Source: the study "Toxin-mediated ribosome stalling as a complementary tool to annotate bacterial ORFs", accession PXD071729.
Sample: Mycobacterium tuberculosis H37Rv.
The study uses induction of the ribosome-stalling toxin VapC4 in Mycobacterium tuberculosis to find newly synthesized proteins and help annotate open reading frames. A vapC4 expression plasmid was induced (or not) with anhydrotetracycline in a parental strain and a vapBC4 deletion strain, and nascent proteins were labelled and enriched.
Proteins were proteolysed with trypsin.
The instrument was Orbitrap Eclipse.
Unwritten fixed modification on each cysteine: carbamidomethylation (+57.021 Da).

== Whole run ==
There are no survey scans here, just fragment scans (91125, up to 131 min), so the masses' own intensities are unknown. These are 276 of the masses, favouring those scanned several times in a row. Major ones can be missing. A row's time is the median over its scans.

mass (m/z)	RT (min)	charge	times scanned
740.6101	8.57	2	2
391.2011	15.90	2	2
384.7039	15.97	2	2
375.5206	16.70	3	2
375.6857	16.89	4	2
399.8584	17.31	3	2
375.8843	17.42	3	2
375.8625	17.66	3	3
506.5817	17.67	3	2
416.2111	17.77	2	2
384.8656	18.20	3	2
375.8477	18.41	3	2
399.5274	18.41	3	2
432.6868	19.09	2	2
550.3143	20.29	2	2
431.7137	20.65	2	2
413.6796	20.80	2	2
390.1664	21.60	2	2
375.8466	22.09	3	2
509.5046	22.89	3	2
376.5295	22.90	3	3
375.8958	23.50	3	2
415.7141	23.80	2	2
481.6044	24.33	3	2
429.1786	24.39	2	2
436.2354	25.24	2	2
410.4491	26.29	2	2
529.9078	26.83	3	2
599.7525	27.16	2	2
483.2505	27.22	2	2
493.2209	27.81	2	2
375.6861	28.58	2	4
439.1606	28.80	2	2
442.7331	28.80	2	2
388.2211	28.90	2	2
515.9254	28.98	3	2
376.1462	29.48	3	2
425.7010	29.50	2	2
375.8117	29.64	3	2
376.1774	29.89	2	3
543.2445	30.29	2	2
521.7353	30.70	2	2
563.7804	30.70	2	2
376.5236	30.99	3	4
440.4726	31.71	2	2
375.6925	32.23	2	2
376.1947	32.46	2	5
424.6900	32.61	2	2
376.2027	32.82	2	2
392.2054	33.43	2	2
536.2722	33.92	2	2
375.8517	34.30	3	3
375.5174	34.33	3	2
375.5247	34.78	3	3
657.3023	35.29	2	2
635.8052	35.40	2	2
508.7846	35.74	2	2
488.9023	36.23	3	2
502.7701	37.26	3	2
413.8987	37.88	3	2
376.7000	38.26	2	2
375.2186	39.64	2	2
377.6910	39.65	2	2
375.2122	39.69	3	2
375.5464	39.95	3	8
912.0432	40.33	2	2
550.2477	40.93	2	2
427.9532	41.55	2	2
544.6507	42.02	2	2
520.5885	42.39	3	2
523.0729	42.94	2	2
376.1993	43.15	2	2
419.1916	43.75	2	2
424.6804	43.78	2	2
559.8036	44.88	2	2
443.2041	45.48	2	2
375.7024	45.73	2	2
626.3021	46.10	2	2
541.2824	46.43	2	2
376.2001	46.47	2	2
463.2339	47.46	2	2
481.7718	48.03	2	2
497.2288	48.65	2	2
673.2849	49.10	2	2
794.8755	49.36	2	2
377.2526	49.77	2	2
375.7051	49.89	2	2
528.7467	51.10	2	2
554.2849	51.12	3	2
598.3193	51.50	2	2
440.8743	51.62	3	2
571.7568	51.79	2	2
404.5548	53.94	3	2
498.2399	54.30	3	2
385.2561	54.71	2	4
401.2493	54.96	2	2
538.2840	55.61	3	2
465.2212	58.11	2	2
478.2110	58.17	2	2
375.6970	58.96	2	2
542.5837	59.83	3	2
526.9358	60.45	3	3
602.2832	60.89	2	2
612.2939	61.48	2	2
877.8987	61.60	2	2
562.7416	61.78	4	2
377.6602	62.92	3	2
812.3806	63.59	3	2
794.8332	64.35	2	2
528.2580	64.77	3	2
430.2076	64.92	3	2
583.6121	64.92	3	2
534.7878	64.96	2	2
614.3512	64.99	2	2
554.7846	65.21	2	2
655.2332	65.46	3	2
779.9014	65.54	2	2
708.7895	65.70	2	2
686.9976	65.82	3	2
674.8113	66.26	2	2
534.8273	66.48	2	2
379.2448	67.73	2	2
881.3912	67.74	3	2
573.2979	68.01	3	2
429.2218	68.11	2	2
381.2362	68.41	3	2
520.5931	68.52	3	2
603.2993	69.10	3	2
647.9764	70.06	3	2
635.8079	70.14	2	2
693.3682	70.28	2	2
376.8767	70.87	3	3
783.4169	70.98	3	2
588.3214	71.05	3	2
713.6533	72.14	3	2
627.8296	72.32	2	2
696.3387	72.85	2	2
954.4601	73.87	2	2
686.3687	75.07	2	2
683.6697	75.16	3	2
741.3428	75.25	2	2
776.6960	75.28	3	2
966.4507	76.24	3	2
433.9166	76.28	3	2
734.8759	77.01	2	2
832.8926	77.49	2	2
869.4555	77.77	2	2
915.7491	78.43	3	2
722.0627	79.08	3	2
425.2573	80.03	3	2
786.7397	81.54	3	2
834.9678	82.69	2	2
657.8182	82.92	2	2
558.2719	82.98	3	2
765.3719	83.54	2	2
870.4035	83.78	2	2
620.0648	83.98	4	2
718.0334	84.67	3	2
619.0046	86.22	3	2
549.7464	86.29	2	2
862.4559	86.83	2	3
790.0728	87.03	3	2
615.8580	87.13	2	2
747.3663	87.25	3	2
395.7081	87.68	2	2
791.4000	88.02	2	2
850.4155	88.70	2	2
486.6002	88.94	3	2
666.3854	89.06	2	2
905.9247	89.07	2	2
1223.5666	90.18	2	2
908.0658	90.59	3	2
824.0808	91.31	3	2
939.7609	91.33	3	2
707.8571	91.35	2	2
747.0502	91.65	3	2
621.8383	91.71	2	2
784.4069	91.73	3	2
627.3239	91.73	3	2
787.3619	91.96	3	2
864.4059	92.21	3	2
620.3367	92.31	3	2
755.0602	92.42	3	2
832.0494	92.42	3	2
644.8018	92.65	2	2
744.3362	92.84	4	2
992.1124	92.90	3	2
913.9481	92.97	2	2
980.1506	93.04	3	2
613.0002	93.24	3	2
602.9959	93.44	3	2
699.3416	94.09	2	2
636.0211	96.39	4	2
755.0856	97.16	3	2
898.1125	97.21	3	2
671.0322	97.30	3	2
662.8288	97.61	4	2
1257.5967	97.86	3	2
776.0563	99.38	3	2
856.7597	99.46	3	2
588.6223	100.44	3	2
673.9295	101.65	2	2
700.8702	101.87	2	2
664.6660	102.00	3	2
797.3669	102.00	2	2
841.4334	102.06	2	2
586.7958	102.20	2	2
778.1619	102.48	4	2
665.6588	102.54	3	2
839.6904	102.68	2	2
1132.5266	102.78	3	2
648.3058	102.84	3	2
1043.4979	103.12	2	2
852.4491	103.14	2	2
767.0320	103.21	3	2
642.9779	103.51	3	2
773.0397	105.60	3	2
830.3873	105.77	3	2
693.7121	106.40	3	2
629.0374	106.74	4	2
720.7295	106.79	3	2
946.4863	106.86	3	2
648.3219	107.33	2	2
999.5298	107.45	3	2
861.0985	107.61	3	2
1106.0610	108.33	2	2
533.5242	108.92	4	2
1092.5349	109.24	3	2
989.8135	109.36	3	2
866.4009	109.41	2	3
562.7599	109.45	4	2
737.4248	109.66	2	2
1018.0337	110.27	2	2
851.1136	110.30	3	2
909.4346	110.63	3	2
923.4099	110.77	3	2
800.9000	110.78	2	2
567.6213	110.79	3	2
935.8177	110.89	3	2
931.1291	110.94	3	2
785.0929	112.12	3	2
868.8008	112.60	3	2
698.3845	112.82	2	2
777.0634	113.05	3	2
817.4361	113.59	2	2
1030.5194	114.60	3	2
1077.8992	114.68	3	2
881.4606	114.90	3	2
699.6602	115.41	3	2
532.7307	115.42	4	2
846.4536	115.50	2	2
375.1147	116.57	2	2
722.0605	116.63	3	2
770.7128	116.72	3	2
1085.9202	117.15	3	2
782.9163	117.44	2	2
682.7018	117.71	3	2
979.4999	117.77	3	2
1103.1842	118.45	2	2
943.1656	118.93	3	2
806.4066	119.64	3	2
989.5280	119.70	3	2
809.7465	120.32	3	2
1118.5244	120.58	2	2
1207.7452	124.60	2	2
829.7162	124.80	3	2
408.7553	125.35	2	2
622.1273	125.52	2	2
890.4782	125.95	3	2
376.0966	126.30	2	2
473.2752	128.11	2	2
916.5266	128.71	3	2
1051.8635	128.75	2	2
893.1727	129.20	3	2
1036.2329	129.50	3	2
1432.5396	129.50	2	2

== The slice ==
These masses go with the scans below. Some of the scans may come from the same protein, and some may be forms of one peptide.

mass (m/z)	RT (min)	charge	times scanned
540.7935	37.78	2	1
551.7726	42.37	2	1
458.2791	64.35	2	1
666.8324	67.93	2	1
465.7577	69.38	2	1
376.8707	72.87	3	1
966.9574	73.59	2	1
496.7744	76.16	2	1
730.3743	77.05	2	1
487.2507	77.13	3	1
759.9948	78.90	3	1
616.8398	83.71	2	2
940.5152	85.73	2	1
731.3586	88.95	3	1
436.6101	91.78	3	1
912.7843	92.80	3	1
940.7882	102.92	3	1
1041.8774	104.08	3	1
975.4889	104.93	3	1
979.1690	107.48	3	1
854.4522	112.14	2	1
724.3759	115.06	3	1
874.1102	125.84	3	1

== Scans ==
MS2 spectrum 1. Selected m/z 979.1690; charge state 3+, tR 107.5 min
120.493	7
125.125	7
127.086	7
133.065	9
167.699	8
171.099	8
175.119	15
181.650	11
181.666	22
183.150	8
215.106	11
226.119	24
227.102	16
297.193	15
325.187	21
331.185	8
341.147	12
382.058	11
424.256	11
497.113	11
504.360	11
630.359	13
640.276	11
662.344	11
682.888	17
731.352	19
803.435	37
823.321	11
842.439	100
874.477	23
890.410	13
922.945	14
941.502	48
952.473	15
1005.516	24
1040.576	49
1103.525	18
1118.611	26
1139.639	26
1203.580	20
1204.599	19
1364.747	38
Rank 1: VFGPCAVGSLDPELEPGAVVVPDQLVDR
Estimated confidence: fairly high, 90%
Protein: S-methyl-5'-thioadenosine phosphorylase (mtnP, O06401)
Assignments: 842.439: y7, 1040.576: y9, 941.502: y8, 1364.747: y13, 1139.639: y10, 226.119: internal PGA, 325.187: internal PGAV, 731.352: b7, 1103.525: b11, 682.888: y13^2, 227.102: internal PE, 175.119: y1, 630.359: y5, 341.147: internal PDQ, 424.256: internal PGAVV

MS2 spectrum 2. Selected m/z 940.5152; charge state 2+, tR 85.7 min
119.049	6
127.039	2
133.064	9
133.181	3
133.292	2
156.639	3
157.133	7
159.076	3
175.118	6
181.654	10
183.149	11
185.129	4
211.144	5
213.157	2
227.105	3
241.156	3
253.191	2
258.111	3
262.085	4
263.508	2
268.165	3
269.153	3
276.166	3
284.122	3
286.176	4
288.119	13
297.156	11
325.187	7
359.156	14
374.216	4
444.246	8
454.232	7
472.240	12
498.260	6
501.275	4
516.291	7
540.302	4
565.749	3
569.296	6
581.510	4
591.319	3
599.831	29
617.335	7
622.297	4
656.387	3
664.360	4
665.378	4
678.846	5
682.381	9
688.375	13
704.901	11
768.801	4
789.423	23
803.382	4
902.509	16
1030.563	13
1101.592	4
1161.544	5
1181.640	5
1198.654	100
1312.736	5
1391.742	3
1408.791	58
Rank 1: ALTGEPLPAQLTATAAAQR
Estimated confidence: high, 99%
Protein: Uncharacterized protein Rv1148c (Rv1148c, P9WM55) (or a close relative)
Assignments: 1198.654: y12, 1408.791: y14, 599.831: y12^2, 789.423: y8, 902.509: y9, 688.375: y7, 1030.563: y10, 288.119: internal TGE, 472.240: b5, 297.156: internal PAQ, 704.901: y14^2, 183.149: internal PL-CO, 682.381: b7, 444.246: a5, 157.133: a2, 325.187: b4-H2O, 617.335: y6, 454.232: b5-H2O, 516.291: y5, 175.118: y1, 569.296: b6, 211.144: internal PL, 1181.640: y12-NH3, 286.176: b3, 185.129: b2, 1101.592: y11, 374.216: y3, 664.360: b7-H2O, 159.076: internal TG, 591.319: y12-NH3^2, 268.165: b3-H2O

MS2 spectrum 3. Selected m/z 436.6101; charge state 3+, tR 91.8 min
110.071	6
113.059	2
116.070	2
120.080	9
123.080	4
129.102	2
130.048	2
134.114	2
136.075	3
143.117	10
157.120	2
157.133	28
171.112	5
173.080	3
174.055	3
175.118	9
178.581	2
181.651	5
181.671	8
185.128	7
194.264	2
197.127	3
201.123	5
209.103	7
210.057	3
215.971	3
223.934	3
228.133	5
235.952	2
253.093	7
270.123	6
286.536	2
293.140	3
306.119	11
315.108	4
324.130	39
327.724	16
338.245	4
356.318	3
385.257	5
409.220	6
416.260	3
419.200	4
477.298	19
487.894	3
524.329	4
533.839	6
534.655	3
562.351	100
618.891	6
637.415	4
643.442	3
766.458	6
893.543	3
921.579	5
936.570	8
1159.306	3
Rank 1: ALGLGLEIRPLR
Estimated confidence: high, 99%
Protein: Porphobilinogen deaminase (hemC, P9WMP3)
Assignments: 562.351: y10^2, 157.133: a2, 477.298: y8^2, 327.724: y5^2, 143.117: internal LG-CO, 175.118: y1, 936.570: y8-NH3, 185.128: b2, 618.891: y11^2, 533.839: y9^2, 766.458: y6-NH3, 228.133: internal GLG, 171.112: internal LG, 385.257: y3, 524.329: y4-NH3, 637.415: y5-NH3

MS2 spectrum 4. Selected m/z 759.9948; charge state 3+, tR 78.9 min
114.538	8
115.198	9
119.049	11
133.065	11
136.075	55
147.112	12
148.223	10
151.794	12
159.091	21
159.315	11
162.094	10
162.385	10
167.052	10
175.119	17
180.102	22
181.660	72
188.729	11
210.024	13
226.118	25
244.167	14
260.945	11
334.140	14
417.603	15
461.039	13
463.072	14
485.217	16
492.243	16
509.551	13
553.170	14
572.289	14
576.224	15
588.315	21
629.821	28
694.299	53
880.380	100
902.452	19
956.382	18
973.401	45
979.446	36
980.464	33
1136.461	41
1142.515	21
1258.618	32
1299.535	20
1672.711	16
Rank 1: RDPDGPYGDYYVWSDTSER
Estimated confidence: fairly high, 90%
Protein: Trehalose synthase/amylase TreS (treS, P9WQ19)
Assignments: 880.380: y7, 136.075: imm. Y, 694.299: y6, 973.401: b9, 1136.461: b10, 979.446: y8, 159.091: imm. W, 1142.515: y9, 1299.535: b11, 956.382: b9-NH3, 175.119: y1, 492.243: y4

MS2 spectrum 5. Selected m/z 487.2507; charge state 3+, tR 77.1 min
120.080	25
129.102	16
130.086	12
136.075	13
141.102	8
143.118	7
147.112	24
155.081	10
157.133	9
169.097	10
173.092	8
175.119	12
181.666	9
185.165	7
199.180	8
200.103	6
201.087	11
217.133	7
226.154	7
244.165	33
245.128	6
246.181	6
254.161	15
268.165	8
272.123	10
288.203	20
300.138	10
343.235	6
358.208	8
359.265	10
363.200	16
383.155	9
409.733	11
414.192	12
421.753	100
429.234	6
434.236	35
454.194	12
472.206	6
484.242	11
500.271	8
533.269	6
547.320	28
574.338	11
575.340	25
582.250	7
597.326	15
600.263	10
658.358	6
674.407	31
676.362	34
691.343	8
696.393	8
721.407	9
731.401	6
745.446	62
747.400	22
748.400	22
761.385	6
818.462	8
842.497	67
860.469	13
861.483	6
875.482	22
Rank 1: EAAEAQLAELATSR
Estimated confidence: high, 99%
Protein: Uncharacterized protein Rv1148c (Rv1148c, P9WM55) (or a close relative)
Assignments: 434.236: y4, 676.362: y6, 547.320: y5, 747.400: y7, 363.200: y3, 175.119: y1, 454.194: b5-H2O, 201.087: b2, 600.263: b6, 272.123: b3, 383.155: b4-H2O, 173.092: a2, 582.250: b6-H2O, 658.358: y6-H2O, 472.206: b5, 245.128: y2-NH3
Looks chimeric with: MPAVTDLVK (2+), giving 147.112: y1, 246.181: y2, 300.138: b3, 359.265: y3, 575.340: y5, 674.407: y6, 745.446: y7, 842.497: y8

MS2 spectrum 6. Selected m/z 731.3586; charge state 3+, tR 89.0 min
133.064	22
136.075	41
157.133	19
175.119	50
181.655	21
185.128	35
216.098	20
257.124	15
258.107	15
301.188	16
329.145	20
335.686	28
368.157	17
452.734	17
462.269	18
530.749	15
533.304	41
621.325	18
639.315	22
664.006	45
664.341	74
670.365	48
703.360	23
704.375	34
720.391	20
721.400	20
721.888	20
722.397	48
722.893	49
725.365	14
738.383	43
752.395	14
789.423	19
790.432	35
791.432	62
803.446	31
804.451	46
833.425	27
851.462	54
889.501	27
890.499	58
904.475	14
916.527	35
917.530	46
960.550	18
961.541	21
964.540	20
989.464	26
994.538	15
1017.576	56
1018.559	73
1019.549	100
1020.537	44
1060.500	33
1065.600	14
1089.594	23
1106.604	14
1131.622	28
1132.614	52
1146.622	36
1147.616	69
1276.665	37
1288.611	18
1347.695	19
Rank 1: SDTREEISAALDAYHASLSR
Estimated confidence: fairly high, 90%
Protein: Uncharacterized protein Rv1148c (Rv1148c, P9WM55) (or a close relative)
Assignments: 664.341: y18^3 M+1, 175.119: y1, 670.365: y6, 664.006: y18^3, 136.075: imm. Y, 533.304: y5, 1060.500: b10, 335.686: y6^2, 833.425: y7, 989.464: b9, 1288.611: b12, 462.269: y4, 452.734: y8^2, 530.749: b10^2, 904.475: y8, 725.365: parent-H2O^3

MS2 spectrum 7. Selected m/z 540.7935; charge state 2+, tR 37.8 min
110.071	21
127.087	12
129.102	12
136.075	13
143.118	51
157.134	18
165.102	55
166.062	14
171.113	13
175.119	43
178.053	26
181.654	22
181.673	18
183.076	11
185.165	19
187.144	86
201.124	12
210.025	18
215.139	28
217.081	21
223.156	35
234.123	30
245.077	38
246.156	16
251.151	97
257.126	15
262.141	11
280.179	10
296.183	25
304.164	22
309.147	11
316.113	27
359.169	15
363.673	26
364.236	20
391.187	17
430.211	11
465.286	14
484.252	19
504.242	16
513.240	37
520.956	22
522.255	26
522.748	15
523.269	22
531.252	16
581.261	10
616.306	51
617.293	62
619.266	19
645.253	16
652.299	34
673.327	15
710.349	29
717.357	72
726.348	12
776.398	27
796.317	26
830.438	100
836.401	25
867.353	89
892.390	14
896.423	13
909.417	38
Rank 1: LHITPGEASR
Estimated confidence: high, 99%
Protein: Uncharacterized protein Rv1148c (Rv1148c, P9WM55) (or a close relative)
Assignments: 830.438: y8, 251.151: b2, 717.357: y7, 616.306: y6, 175.119: y1, 223.156: a2, 110.071: imm. H, 364.236: b3, 484.252: y9^2, 465.286: b4

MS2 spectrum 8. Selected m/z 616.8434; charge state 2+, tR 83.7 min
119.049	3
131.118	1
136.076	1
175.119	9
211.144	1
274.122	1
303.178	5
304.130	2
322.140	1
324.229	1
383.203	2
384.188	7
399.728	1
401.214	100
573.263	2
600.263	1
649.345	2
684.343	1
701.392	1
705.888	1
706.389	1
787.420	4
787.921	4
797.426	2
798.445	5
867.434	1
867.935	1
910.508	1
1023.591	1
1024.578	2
Rank 1: HAVFYEVLVR
Estimated confidence: low, 60%
Protein: Trehalose synthase/amylase TreS (treS, P9WQ19), if the peptide is right
Assignments: 175.119: y1, 1024.578: y8, 136.076: imm. Y
Looks chimeric with: LPLILSDGHLR (2+), giving 211.144: b2, 324.229: b3, 684.343: y6, 797.426: y7, 910.508: y8, 1023.591: y9

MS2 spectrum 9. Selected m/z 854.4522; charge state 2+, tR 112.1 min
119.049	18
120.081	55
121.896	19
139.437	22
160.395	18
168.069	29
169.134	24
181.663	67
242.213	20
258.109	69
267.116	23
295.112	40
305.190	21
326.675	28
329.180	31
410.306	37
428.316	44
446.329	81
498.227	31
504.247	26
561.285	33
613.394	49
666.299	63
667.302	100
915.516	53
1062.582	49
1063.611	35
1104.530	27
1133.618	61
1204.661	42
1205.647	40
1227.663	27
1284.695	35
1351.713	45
Rank 1: AADVFAAFGENIELLK
Estimated confidence: fairly high, 90%
Protein: S-methyl-5'-thioadenosine phosphorylase (mtnP, O06401)
Assignments: 258.109: b3, 1133.618: y10, 120.081: imm. F, 915.516: y8, 1062.582: y9, 1351.713: y12, 1204.661: y11, 504.247: b5

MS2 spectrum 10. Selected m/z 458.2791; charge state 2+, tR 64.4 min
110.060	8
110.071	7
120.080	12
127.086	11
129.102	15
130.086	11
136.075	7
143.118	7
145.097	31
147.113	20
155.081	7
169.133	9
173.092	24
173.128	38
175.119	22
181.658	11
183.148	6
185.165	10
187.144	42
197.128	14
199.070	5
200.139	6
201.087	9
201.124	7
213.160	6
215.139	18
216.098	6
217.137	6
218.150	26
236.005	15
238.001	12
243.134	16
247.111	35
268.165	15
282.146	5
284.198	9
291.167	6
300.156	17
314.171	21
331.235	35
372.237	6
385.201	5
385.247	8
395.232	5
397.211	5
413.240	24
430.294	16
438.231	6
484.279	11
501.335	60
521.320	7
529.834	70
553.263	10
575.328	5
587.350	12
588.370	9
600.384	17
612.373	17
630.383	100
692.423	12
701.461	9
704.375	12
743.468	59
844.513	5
Rank 1: ATIEAVLAK
Estimated confidence: high, 99%
Protein: Uncharacterized protein Rv1148c (Rv1148c, P9WM55) (or a close relative)
Assignments: 630.383: y6, 501.335: y5, 743.468: y7, 187.144: internal TI-CO, 331.235: y3, 145.097: a2, 218.150: y2, 173.092: b2, 413.240: internal IEAV, 314.171: internal IEA, 147.113: y1, 215.139: internal TI, 612.373: y6-H2O, 300.156: internal EAV, 243.134: internal IE, 430.294: y4, 268.165: b3-H2O, 129.102: y1-H2O, 197.128: internal TI-H2O, 130.086: y1-NH3, 185.165: internal VL-CO, 284.198: internal AVL, 201.087: internal EA, 155.081: b2-H2O, 201.124: y2-NH3, 372.237: y7^2, 213.160: internal VL, 200.139: y2-H2O, 282.146: internal EAV-H2O, 844.513: y8, 397.211: b4-H2O

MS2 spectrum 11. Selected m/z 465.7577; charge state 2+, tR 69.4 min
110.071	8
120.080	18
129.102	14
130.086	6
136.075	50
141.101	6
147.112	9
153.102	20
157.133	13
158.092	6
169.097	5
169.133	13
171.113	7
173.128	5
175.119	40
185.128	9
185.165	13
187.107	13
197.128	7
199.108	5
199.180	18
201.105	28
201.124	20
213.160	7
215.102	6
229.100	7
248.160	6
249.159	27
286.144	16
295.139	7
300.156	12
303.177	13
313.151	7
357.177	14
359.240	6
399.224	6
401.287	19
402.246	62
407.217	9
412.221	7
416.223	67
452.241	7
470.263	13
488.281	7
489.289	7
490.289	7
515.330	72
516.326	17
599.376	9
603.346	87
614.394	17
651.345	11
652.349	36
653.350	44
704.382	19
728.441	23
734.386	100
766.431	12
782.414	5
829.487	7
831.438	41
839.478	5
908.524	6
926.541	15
Rank 1: VPMSDLIR
Estimated confidence: high, 99%
Protein: Uncharacterized protein Rv1148c (Rv1148c, P9WM55) (or a close relative)
Assignments: 734.386: y6, 603.346: y5, 416.223: y7^2, 831.438: y7, 175.119: y1, 401.287: y3, 169.133: a2, 407.217: y7-H2O^2, 197.128: b2, 158.092: y1-NH3
Looks chimeric with: IADVAPTNVIVQR (3+), giving 185.128: b2, 300.156: b3, 303.177: y2, 399.224: b4, 402.246: y3, 470.263: b5, 515.330: y4, 614.394: y5, 728.441: y6, 829.487: y7, 926.541: y8

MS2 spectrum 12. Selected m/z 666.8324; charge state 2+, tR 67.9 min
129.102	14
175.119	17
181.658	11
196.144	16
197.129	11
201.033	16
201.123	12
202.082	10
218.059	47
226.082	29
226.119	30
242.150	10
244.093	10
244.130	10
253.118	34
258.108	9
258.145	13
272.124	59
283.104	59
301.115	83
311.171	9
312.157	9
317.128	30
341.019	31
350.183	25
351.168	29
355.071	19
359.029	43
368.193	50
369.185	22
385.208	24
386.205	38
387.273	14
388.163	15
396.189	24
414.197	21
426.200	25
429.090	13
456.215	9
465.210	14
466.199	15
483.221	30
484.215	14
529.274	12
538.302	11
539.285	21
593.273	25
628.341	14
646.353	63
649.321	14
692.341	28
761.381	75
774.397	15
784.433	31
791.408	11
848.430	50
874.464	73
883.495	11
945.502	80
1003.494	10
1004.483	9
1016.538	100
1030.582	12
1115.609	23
Rank 1: GCVAALDGSDVIR
Estimated confidence: high, 99%
Protein: Porphobilinogen deaminase (hemC, P9WMP3)
Assignments: 1016.538: y10, 945.502: y9, 761.381: y7, 874.464: y8, 646.353: y6, 218.059: b2, 317.128: b3, 1115.609: y11, 175.119: y1, 388.163: b4, 628.341: y6-H2O, 387.273: y3, 242.150: internal VAA
Looks chimeric with: DGVLVGVVGGGM[+15.9949]AGK (2+), giving 272.124: b3, 385.208: b4, 593.273: y7, 692.341: y8, 791.408: y9, 848.430: y10

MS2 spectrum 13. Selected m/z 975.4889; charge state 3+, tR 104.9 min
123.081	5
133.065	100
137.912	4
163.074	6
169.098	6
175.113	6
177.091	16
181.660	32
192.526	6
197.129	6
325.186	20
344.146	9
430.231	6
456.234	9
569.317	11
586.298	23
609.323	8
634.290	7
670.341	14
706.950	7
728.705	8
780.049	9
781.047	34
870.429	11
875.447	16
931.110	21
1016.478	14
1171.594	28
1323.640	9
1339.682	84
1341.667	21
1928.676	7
Rank 1: LDDVTETLEPVQMLPAPAQGALAVECR via the M+1 peak
Estimated confidence: low, 60%
Protein: Porphobilinogen deaminase (hemC, P9WMP3), if the peptide is right
Assignments: 1339.682: y13, 1171.594: y11, 586.298: y11^2, 325.186: internal PVQ, 875.447: y8, 670.341: y13^2, 1016.478: b9, 344.146: b3, 1323.640: b12-NH3, 634.290: y5

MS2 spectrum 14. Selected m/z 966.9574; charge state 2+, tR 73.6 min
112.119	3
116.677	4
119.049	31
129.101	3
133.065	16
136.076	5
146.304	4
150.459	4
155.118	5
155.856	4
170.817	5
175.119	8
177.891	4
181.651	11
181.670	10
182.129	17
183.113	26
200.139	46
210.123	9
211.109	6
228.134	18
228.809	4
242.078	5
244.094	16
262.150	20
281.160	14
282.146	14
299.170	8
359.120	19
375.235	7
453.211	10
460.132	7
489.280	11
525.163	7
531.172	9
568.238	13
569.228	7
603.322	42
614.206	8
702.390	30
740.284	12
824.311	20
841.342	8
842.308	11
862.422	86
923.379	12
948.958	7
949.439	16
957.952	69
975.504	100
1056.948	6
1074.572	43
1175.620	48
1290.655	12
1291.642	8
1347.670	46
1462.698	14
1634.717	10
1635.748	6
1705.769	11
Rank 1: QVAGDDGDTVLCVNNLSR
Estimated confidence: high, 99%
Protein: Trehalose synthase/amylase TreS (treS, P9WQ19)
Assignments: 975.504: y8, 862.422: y7, 957.952: parent-H2O^2, 1175.620: y10, 200.139: a2, 1347.670: y12, 1074.572: y9, 603.322: y5, 702.390: y6, 262.150: y2, 359.120: internal AGDD, 228.134: b2, 244.094: internal AGD, 1462.698: y13, 281.160: b3-H2O, 282.146: b3-NH3, 568.238: b6-H2O, 1290.655: y11, 740.284: b8-H2O, 489.280: y4, 1705.769: y16, 842.308: b9-NH3, 453.211: b5-H2O, 210.123: b2-H2O, 175.119: y1, 299.170: b3, 375.235: y3, 211.109: b2-NH3

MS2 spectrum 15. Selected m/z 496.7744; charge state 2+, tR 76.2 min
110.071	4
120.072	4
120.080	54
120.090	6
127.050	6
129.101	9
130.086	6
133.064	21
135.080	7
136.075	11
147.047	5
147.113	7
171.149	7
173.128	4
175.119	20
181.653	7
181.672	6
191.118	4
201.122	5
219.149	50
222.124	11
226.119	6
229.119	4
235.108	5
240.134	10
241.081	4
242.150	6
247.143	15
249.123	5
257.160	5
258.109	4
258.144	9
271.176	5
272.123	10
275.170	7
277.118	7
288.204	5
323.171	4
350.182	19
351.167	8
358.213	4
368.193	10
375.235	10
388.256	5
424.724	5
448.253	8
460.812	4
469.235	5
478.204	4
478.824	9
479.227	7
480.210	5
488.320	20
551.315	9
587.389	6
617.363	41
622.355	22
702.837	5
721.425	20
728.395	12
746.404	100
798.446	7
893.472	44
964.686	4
Rank 1: VFEELSLR
Estimated confidence: high, 99%
Protein: Porphobilinogen deaminase (hemC, P9WMP3)
Assignments: 746.404: y6, 120.080: imm. F, 219.149: a2, 893.472: y7, 617.363: y5, 175.119: y1, 488.320: y4, 247.143: b2, 728.395: y6-H2O, 375.235: y3, 277.118: internal FE, 249.123: internal FE-CO, 201.122: internal LS, 288.204: y2, 271.176: y2-NH3, 358.213: y3-NH3, 173.128: internal LS-CO

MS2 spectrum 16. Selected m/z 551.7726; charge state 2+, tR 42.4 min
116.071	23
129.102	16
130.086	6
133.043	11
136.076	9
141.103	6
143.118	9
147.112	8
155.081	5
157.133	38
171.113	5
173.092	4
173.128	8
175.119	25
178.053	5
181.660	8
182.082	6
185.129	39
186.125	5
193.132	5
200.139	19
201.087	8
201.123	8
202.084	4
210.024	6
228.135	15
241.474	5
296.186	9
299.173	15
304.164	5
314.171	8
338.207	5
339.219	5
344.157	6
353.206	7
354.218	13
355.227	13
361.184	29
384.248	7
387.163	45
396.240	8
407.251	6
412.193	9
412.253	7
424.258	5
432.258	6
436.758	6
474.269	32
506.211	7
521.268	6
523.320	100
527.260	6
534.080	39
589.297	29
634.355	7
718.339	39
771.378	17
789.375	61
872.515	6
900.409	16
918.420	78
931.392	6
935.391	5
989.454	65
Rank 1: IAEAEDLGER
Estimated confidence: high, 99%
Protein: Uncharacterized protein Rv1148c (Rv1148c, P9WM55) (or a close relative)
Assignments: 918.420: y8, 989.454: y9, 789.375: y7, 185.129: b2, 718.339: y6, 157.133: a2, 474.269: y4, 361.184: y3, 589.297: y5, 175.119: y1, 900.409: y8-H2O, 143.118: internal LG-CO, 201.087: internal AE, 314.171: b3, 344.157: y3-NH3, 171.113: internal LG, 304.164: y2, 173.092: internal AE-CO

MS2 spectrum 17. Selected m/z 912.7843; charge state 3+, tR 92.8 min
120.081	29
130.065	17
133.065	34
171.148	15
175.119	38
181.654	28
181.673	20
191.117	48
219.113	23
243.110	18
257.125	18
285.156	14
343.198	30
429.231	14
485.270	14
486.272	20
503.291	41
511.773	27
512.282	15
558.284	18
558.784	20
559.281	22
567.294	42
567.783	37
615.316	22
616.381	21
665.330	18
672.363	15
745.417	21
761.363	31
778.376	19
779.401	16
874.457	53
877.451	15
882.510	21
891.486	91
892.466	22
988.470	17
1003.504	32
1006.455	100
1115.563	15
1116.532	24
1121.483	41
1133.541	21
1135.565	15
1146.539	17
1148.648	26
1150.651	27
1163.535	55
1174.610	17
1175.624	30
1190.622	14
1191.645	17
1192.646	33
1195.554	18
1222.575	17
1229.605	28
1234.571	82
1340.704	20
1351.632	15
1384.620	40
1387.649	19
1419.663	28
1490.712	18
Rank 1: QGAAEHALINQLAGQACEEELGGTLR
Estimated confidence: high, 99%
Protein: Uncharacterized protein Rv1148c (Rv1148c, P9WM55) (or a close relative)
Assignments: 891.486: b9, 1234.571: y11, 1163.535: y10, 874.457: y8, 567.294: b11^2, 503.291: y5, 175.119: y1, 1003.504: y9, 761.363: b8-NH3, 1419.663: y13, 1229.605: b12-NH3, 1116.532: b11-NH3, 615.316: b12-NH3^2, 559.281: b11-NH3^2 M+1, 616.381: y6, 745.417: y7, 486.272: y5-NH3, 558.784: b11-NH3^2, 778.376: b8, 1490.712: y14, 243.110: internal NQ, 558.284: b11-H2O^2, 257.125: b3, 988.470: b10-NH3, 1115.563: b11-H2O

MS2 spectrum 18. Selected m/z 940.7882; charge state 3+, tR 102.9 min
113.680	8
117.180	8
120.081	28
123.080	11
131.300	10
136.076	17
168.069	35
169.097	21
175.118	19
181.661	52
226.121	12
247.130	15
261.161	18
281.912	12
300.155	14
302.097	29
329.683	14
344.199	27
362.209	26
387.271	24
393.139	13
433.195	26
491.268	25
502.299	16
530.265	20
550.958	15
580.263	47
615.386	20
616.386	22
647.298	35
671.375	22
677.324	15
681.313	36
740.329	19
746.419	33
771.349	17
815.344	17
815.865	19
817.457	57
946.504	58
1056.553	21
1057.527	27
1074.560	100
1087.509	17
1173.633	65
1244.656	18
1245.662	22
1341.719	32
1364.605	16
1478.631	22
Rank 1: FFSHQPDLNYDNPAVQEAMIDVIR via the M+1 peak
Estimated confidence: high, 99%
Protein: Trehalose synthase/amylase TreS (treS, P9WQ19)
Assignments: 1074.560: y9, 1173.633: y10, 946.504: y8, 817.457: y7, 647.298: b5, 746.419: y6, 1341.719: y12, 120.081: imm. F, 1057.527: y9-NH3, 387.271: y3, 1478.631: b12, 616.386: y5 M+1, 671.375: y12^2, 1245.662: y11 M+1, 169.097: internal PA, 1056.553: y9-H2O, 615.386: y5, 175.118: y1, 1244.656: y11, 136.076: imm. Y, 815.344: b14-NH3^2, 1364.605: b11, 502.299: y4, 393.139: internal NYD, 226.121: internal QP

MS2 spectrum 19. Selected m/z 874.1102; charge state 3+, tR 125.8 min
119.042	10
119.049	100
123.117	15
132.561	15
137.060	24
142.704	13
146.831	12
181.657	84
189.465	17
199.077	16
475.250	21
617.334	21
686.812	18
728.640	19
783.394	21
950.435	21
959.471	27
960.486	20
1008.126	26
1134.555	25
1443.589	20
Rank 1: ELELCYAAIALVTDVDAGVAAGDGVK
Estimated confidence: low, 60%
Protein: S-methyl-5'-thioadenosine phosphorylase (mtnP, O06401), if the peptide is right
Assignments: 959.471: y11, 1134.555: b10, 950.435: b8, 617.334: y7, 475.250: y5

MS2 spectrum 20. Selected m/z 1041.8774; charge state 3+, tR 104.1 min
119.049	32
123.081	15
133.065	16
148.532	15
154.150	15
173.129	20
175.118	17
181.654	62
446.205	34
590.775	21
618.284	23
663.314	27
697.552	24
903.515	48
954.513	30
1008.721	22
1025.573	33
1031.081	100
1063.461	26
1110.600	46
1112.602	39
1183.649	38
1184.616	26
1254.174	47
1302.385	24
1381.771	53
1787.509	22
Rank 1: TVNSDTPYGQPSAPITIGTIGVHDVAFLPR
Estimated confidence: low, 60%
Protein: S-methyl-5'-thioadenosine phosphorylase (mtnP, O06401), if the peptide is right
Assignments: 1031.081: y20^2, 1381.771: y13, 903.515: y17^2, 1110.600: y10, 446.205: internal PYGQ, 954.513: y8, 1063.461: b10, 618.284: b6, 173.129: a2, 175.118: y1

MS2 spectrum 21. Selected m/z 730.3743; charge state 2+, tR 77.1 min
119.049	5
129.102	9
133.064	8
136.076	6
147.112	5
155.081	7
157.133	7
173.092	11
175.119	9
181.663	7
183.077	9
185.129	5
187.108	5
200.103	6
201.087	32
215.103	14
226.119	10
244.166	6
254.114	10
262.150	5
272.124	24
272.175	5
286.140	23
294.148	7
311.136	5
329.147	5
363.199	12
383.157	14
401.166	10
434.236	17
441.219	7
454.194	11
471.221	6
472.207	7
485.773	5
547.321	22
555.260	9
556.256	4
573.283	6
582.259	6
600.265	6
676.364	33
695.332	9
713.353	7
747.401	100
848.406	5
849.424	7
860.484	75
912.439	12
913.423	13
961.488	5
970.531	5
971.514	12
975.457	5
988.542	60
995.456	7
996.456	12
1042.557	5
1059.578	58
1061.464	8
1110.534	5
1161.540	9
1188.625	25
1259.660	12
The same neutral mass as scan 5, at another charge and at about the same time. The peaks in common include that scan's b5, b6, y1, y3, y4, y5, y6 and y7.
Rank 1: EAAEAQLAELATSR
Estimated confidence: high, 99%
Protein: Uncharacterized protein Rv1148c (Rv1148c, P9WM55) (or a close relative)
Assignments: 747.401: y7, 860.484: y8, 988.542: y9, 1059.578: y10, 676.364: y6, 201.087: b2, 1188.625: y11, 272.124: b3, 547.321: y5, 434.236: y4, 383.157: b4-H2O, 913.423: b9, 1259.660: y12, 971.514: y9-NH3, 363.199: y3, 173.092: a2, 454.194: b5-H2O, 401.166: b4, 254.114: b3-H2O, 175.119: y1, 695.332: b7-H2O, 183.077: b2-H2O, 713.353: b7, 157.133: internal LA-CO, 472.207: b5, 600.265: b6, 582.259: b6-H2O, 200.103: internal AQ, 970.531: y9-H2O, 185.129: internal LA, 311.136: internal EAQ-H2O, 329.147: internal EAQ, 485.773: y9-H2O^2, 1042.557: y10-NH3, 262.150: y2

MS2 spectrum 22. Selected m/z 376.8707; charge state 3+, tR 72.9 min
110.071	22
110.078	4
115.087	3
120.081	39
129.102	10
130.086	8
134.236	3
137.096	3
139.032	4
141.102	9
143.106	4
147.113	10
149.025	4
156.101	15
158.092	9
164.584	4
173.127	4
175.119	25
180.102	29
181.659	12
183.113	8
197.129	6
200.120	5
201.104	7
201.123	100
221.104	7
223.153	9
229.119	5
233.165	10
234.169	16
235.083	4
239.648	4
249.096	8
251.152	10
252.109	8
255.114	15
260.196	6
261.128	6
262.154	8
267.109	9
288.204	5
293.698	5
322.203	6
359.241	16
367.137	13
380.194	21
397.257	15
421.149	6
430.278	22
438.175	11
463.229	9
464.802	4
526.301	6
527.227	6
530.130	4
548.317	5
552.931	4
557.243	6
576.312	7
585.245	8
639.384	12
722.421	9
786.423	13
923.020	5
Rank 1: NHDAFLAALR via the M+1 peak
Estimated confidence: high, 99%
Protein: Uncharacterized protein Rv1148c (Rv1148c, P9WM55) (or a close relative)
Assignments: 120.081: imm. F, 175.119: y1, 110.071: imm. H, 430.278: y4, 359.241: y3, 367.137: b3, 438.175: b4, 158.092: y1-NH3, 585.245: b5, 252.109: b2, 421.149: b4-NH3, 288.204: y2, 235.083: b2-NH3

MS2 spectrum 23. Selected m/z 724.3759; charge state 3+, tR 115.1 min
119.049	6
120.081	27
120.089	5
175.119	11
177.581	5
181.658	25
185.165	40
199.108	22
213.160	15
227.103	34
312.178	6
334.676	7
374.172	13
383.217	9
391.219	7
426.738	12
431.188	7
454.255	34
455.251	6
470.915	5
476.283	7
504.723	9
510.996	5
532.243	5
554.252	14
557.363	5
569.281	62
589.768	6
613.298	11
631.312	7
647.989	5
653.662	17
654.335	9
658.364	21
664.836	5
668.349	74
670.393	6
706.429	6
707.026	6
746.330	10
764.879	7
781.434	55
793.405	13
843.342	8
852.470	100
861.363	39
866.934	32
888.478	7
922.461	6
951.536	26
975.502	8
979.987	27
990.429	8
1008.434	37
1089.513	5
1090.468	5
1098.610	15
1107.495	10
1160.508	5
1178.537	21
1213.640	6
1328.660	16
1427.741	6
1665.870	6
Rank 1: VLPEFGTVDDFVALVDAAHR
Estimated confidence: high, 99%
Protein: Trehalose synthase/amylase TreS (treS, P9WQ19)
Assignments: 852.470: y8, 668.349: y6, 569.281: y5, 781.434: y7, 185.165: a2, 227.103: internal PE, 454.255: y4, 866.934: y16^2, 979.987: y18^2, 120.081: imm. F, 951.536: y9, 199.108: internal PE-CO, 653.662: y18^3, 1328.660: y12, 1098.610: y10, 213.160: b2, 793.405: y15^2, 374.172: internal PEF, 426.738: y8^2, 175.119: y1, 383.217: y3, 631.312: internal PEFGTV, 334.676: y6^2, 391.219: y7^2, 922.461: y17-H2O^2, 1427.741: y13, 1213.640: y11, 312.178: y2, 532.243: internal PEFGT, 664.836: y12^2

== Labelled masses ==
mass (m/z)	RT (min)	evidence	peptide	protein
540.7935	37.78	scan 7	LHITPGEASR	Rv1148c (or a close relative)
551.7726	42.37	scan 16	IAEAEDLGER	Rv1148c (or a close relative)
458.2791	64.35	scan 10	ATIEAVLAK	Rv1148c (or a close relative)
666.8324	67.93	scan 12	GCVAALDGSDVIR	hemC
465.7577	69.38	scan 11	VPMSDLIR	Rv1148c (or a close relative)
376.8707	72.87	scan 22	NHDAFLAALR via the M+1 peak	Rv1148c (or a close relative)
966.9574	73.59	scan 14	QVAGDDGDTVLCVNNLSR	treS
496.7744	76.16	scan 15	VFEELSLR	hemC
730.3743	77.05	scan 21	EAAEAQLAELATSR	Rv1148c (or a close relative)
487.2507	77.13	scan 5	EAAEAQLAELATSR	Rv1148c (or a close relative)
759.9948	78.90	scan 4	RDPDGPYGDYYVWSDTSER	treS
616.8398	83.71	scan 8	HAVFYEVLVR (uncertain)	treS, if the peptide is right
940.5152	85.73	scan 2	ALTGEPLPAQLTATAAAQR	Rv1148c (or a close relative)
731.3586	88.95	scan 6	SDTREEISAALDAYHASLSR	Rv1148c (or a close relative)
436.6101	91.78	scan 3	ALGLGLEIRPLR	hemC
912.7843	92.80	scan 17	QGAAEHALINQLAGQACEEELGGTLR	Rv1148c (or a close relative)
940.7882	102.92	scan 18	FFSHQPDLNYDNPAVQEAMIDVIR via the M+1 peak	treS
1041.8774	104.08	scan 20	TVNSDTPYGQPSAPITIGTIGVHDVAFLPR (uncertain)	mtnP, if the peptide is right
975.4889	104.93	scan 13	LDDVTETLEPVQMLPAPAQGALAVECR via the M+1 peak (uncertain)	hemC, if the peptide is right
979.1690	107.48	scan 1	VFGPCAVGSLDPELEPGAVVVPDQLVDR	mtnP
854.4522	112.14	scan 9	AADVFAAFGENIELLK	mtnP
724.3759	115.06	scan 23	VLPEFGTVDDFVALVDAAHR	treS
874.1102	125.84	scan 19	ELELCYAAIALVTDVDAGVAAGDGVK (uncertain)	mtnP, if the peptide is right

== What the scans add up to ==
- Scans 1 and 9: 2 peptides of S-methyl-5'-thioadenosine phosphorylase (mtnP, O06401). These scans cover residues 84-111 and 217-232 of its 264 residues. Scans 19 and 20 may belong here too.
- Scans 2, 5, 6, 7, 10, 11, 16, 17, 21 and 22: 9 peptides of Uncharacterized protein Rv1148c (Rv1148c, P9WM55). These scans cover residues 3-22, 50-75, 82-91, 93-102, 104-122, 151-164, 220-228, 264-273 and 315-322 of its 454 residues. Each could also come from a close relative.
- Scans 3, 12 and 15: 3 peptides of Porphobilinogen deaminase (hemC, P9WMP3). These scans cover residues 130-141 and 254-274 of its 309 residues. Scan 13 may belong here too.
- Scans 4, 14, 18 and 23: 4 peptides of Trehalose synthase/amylase TreS (treS, P9WQ19). These scans cover residues 109-128, 154-172, 202-225 and 519-536 of its 601 residues. Scan 8 may belong here too.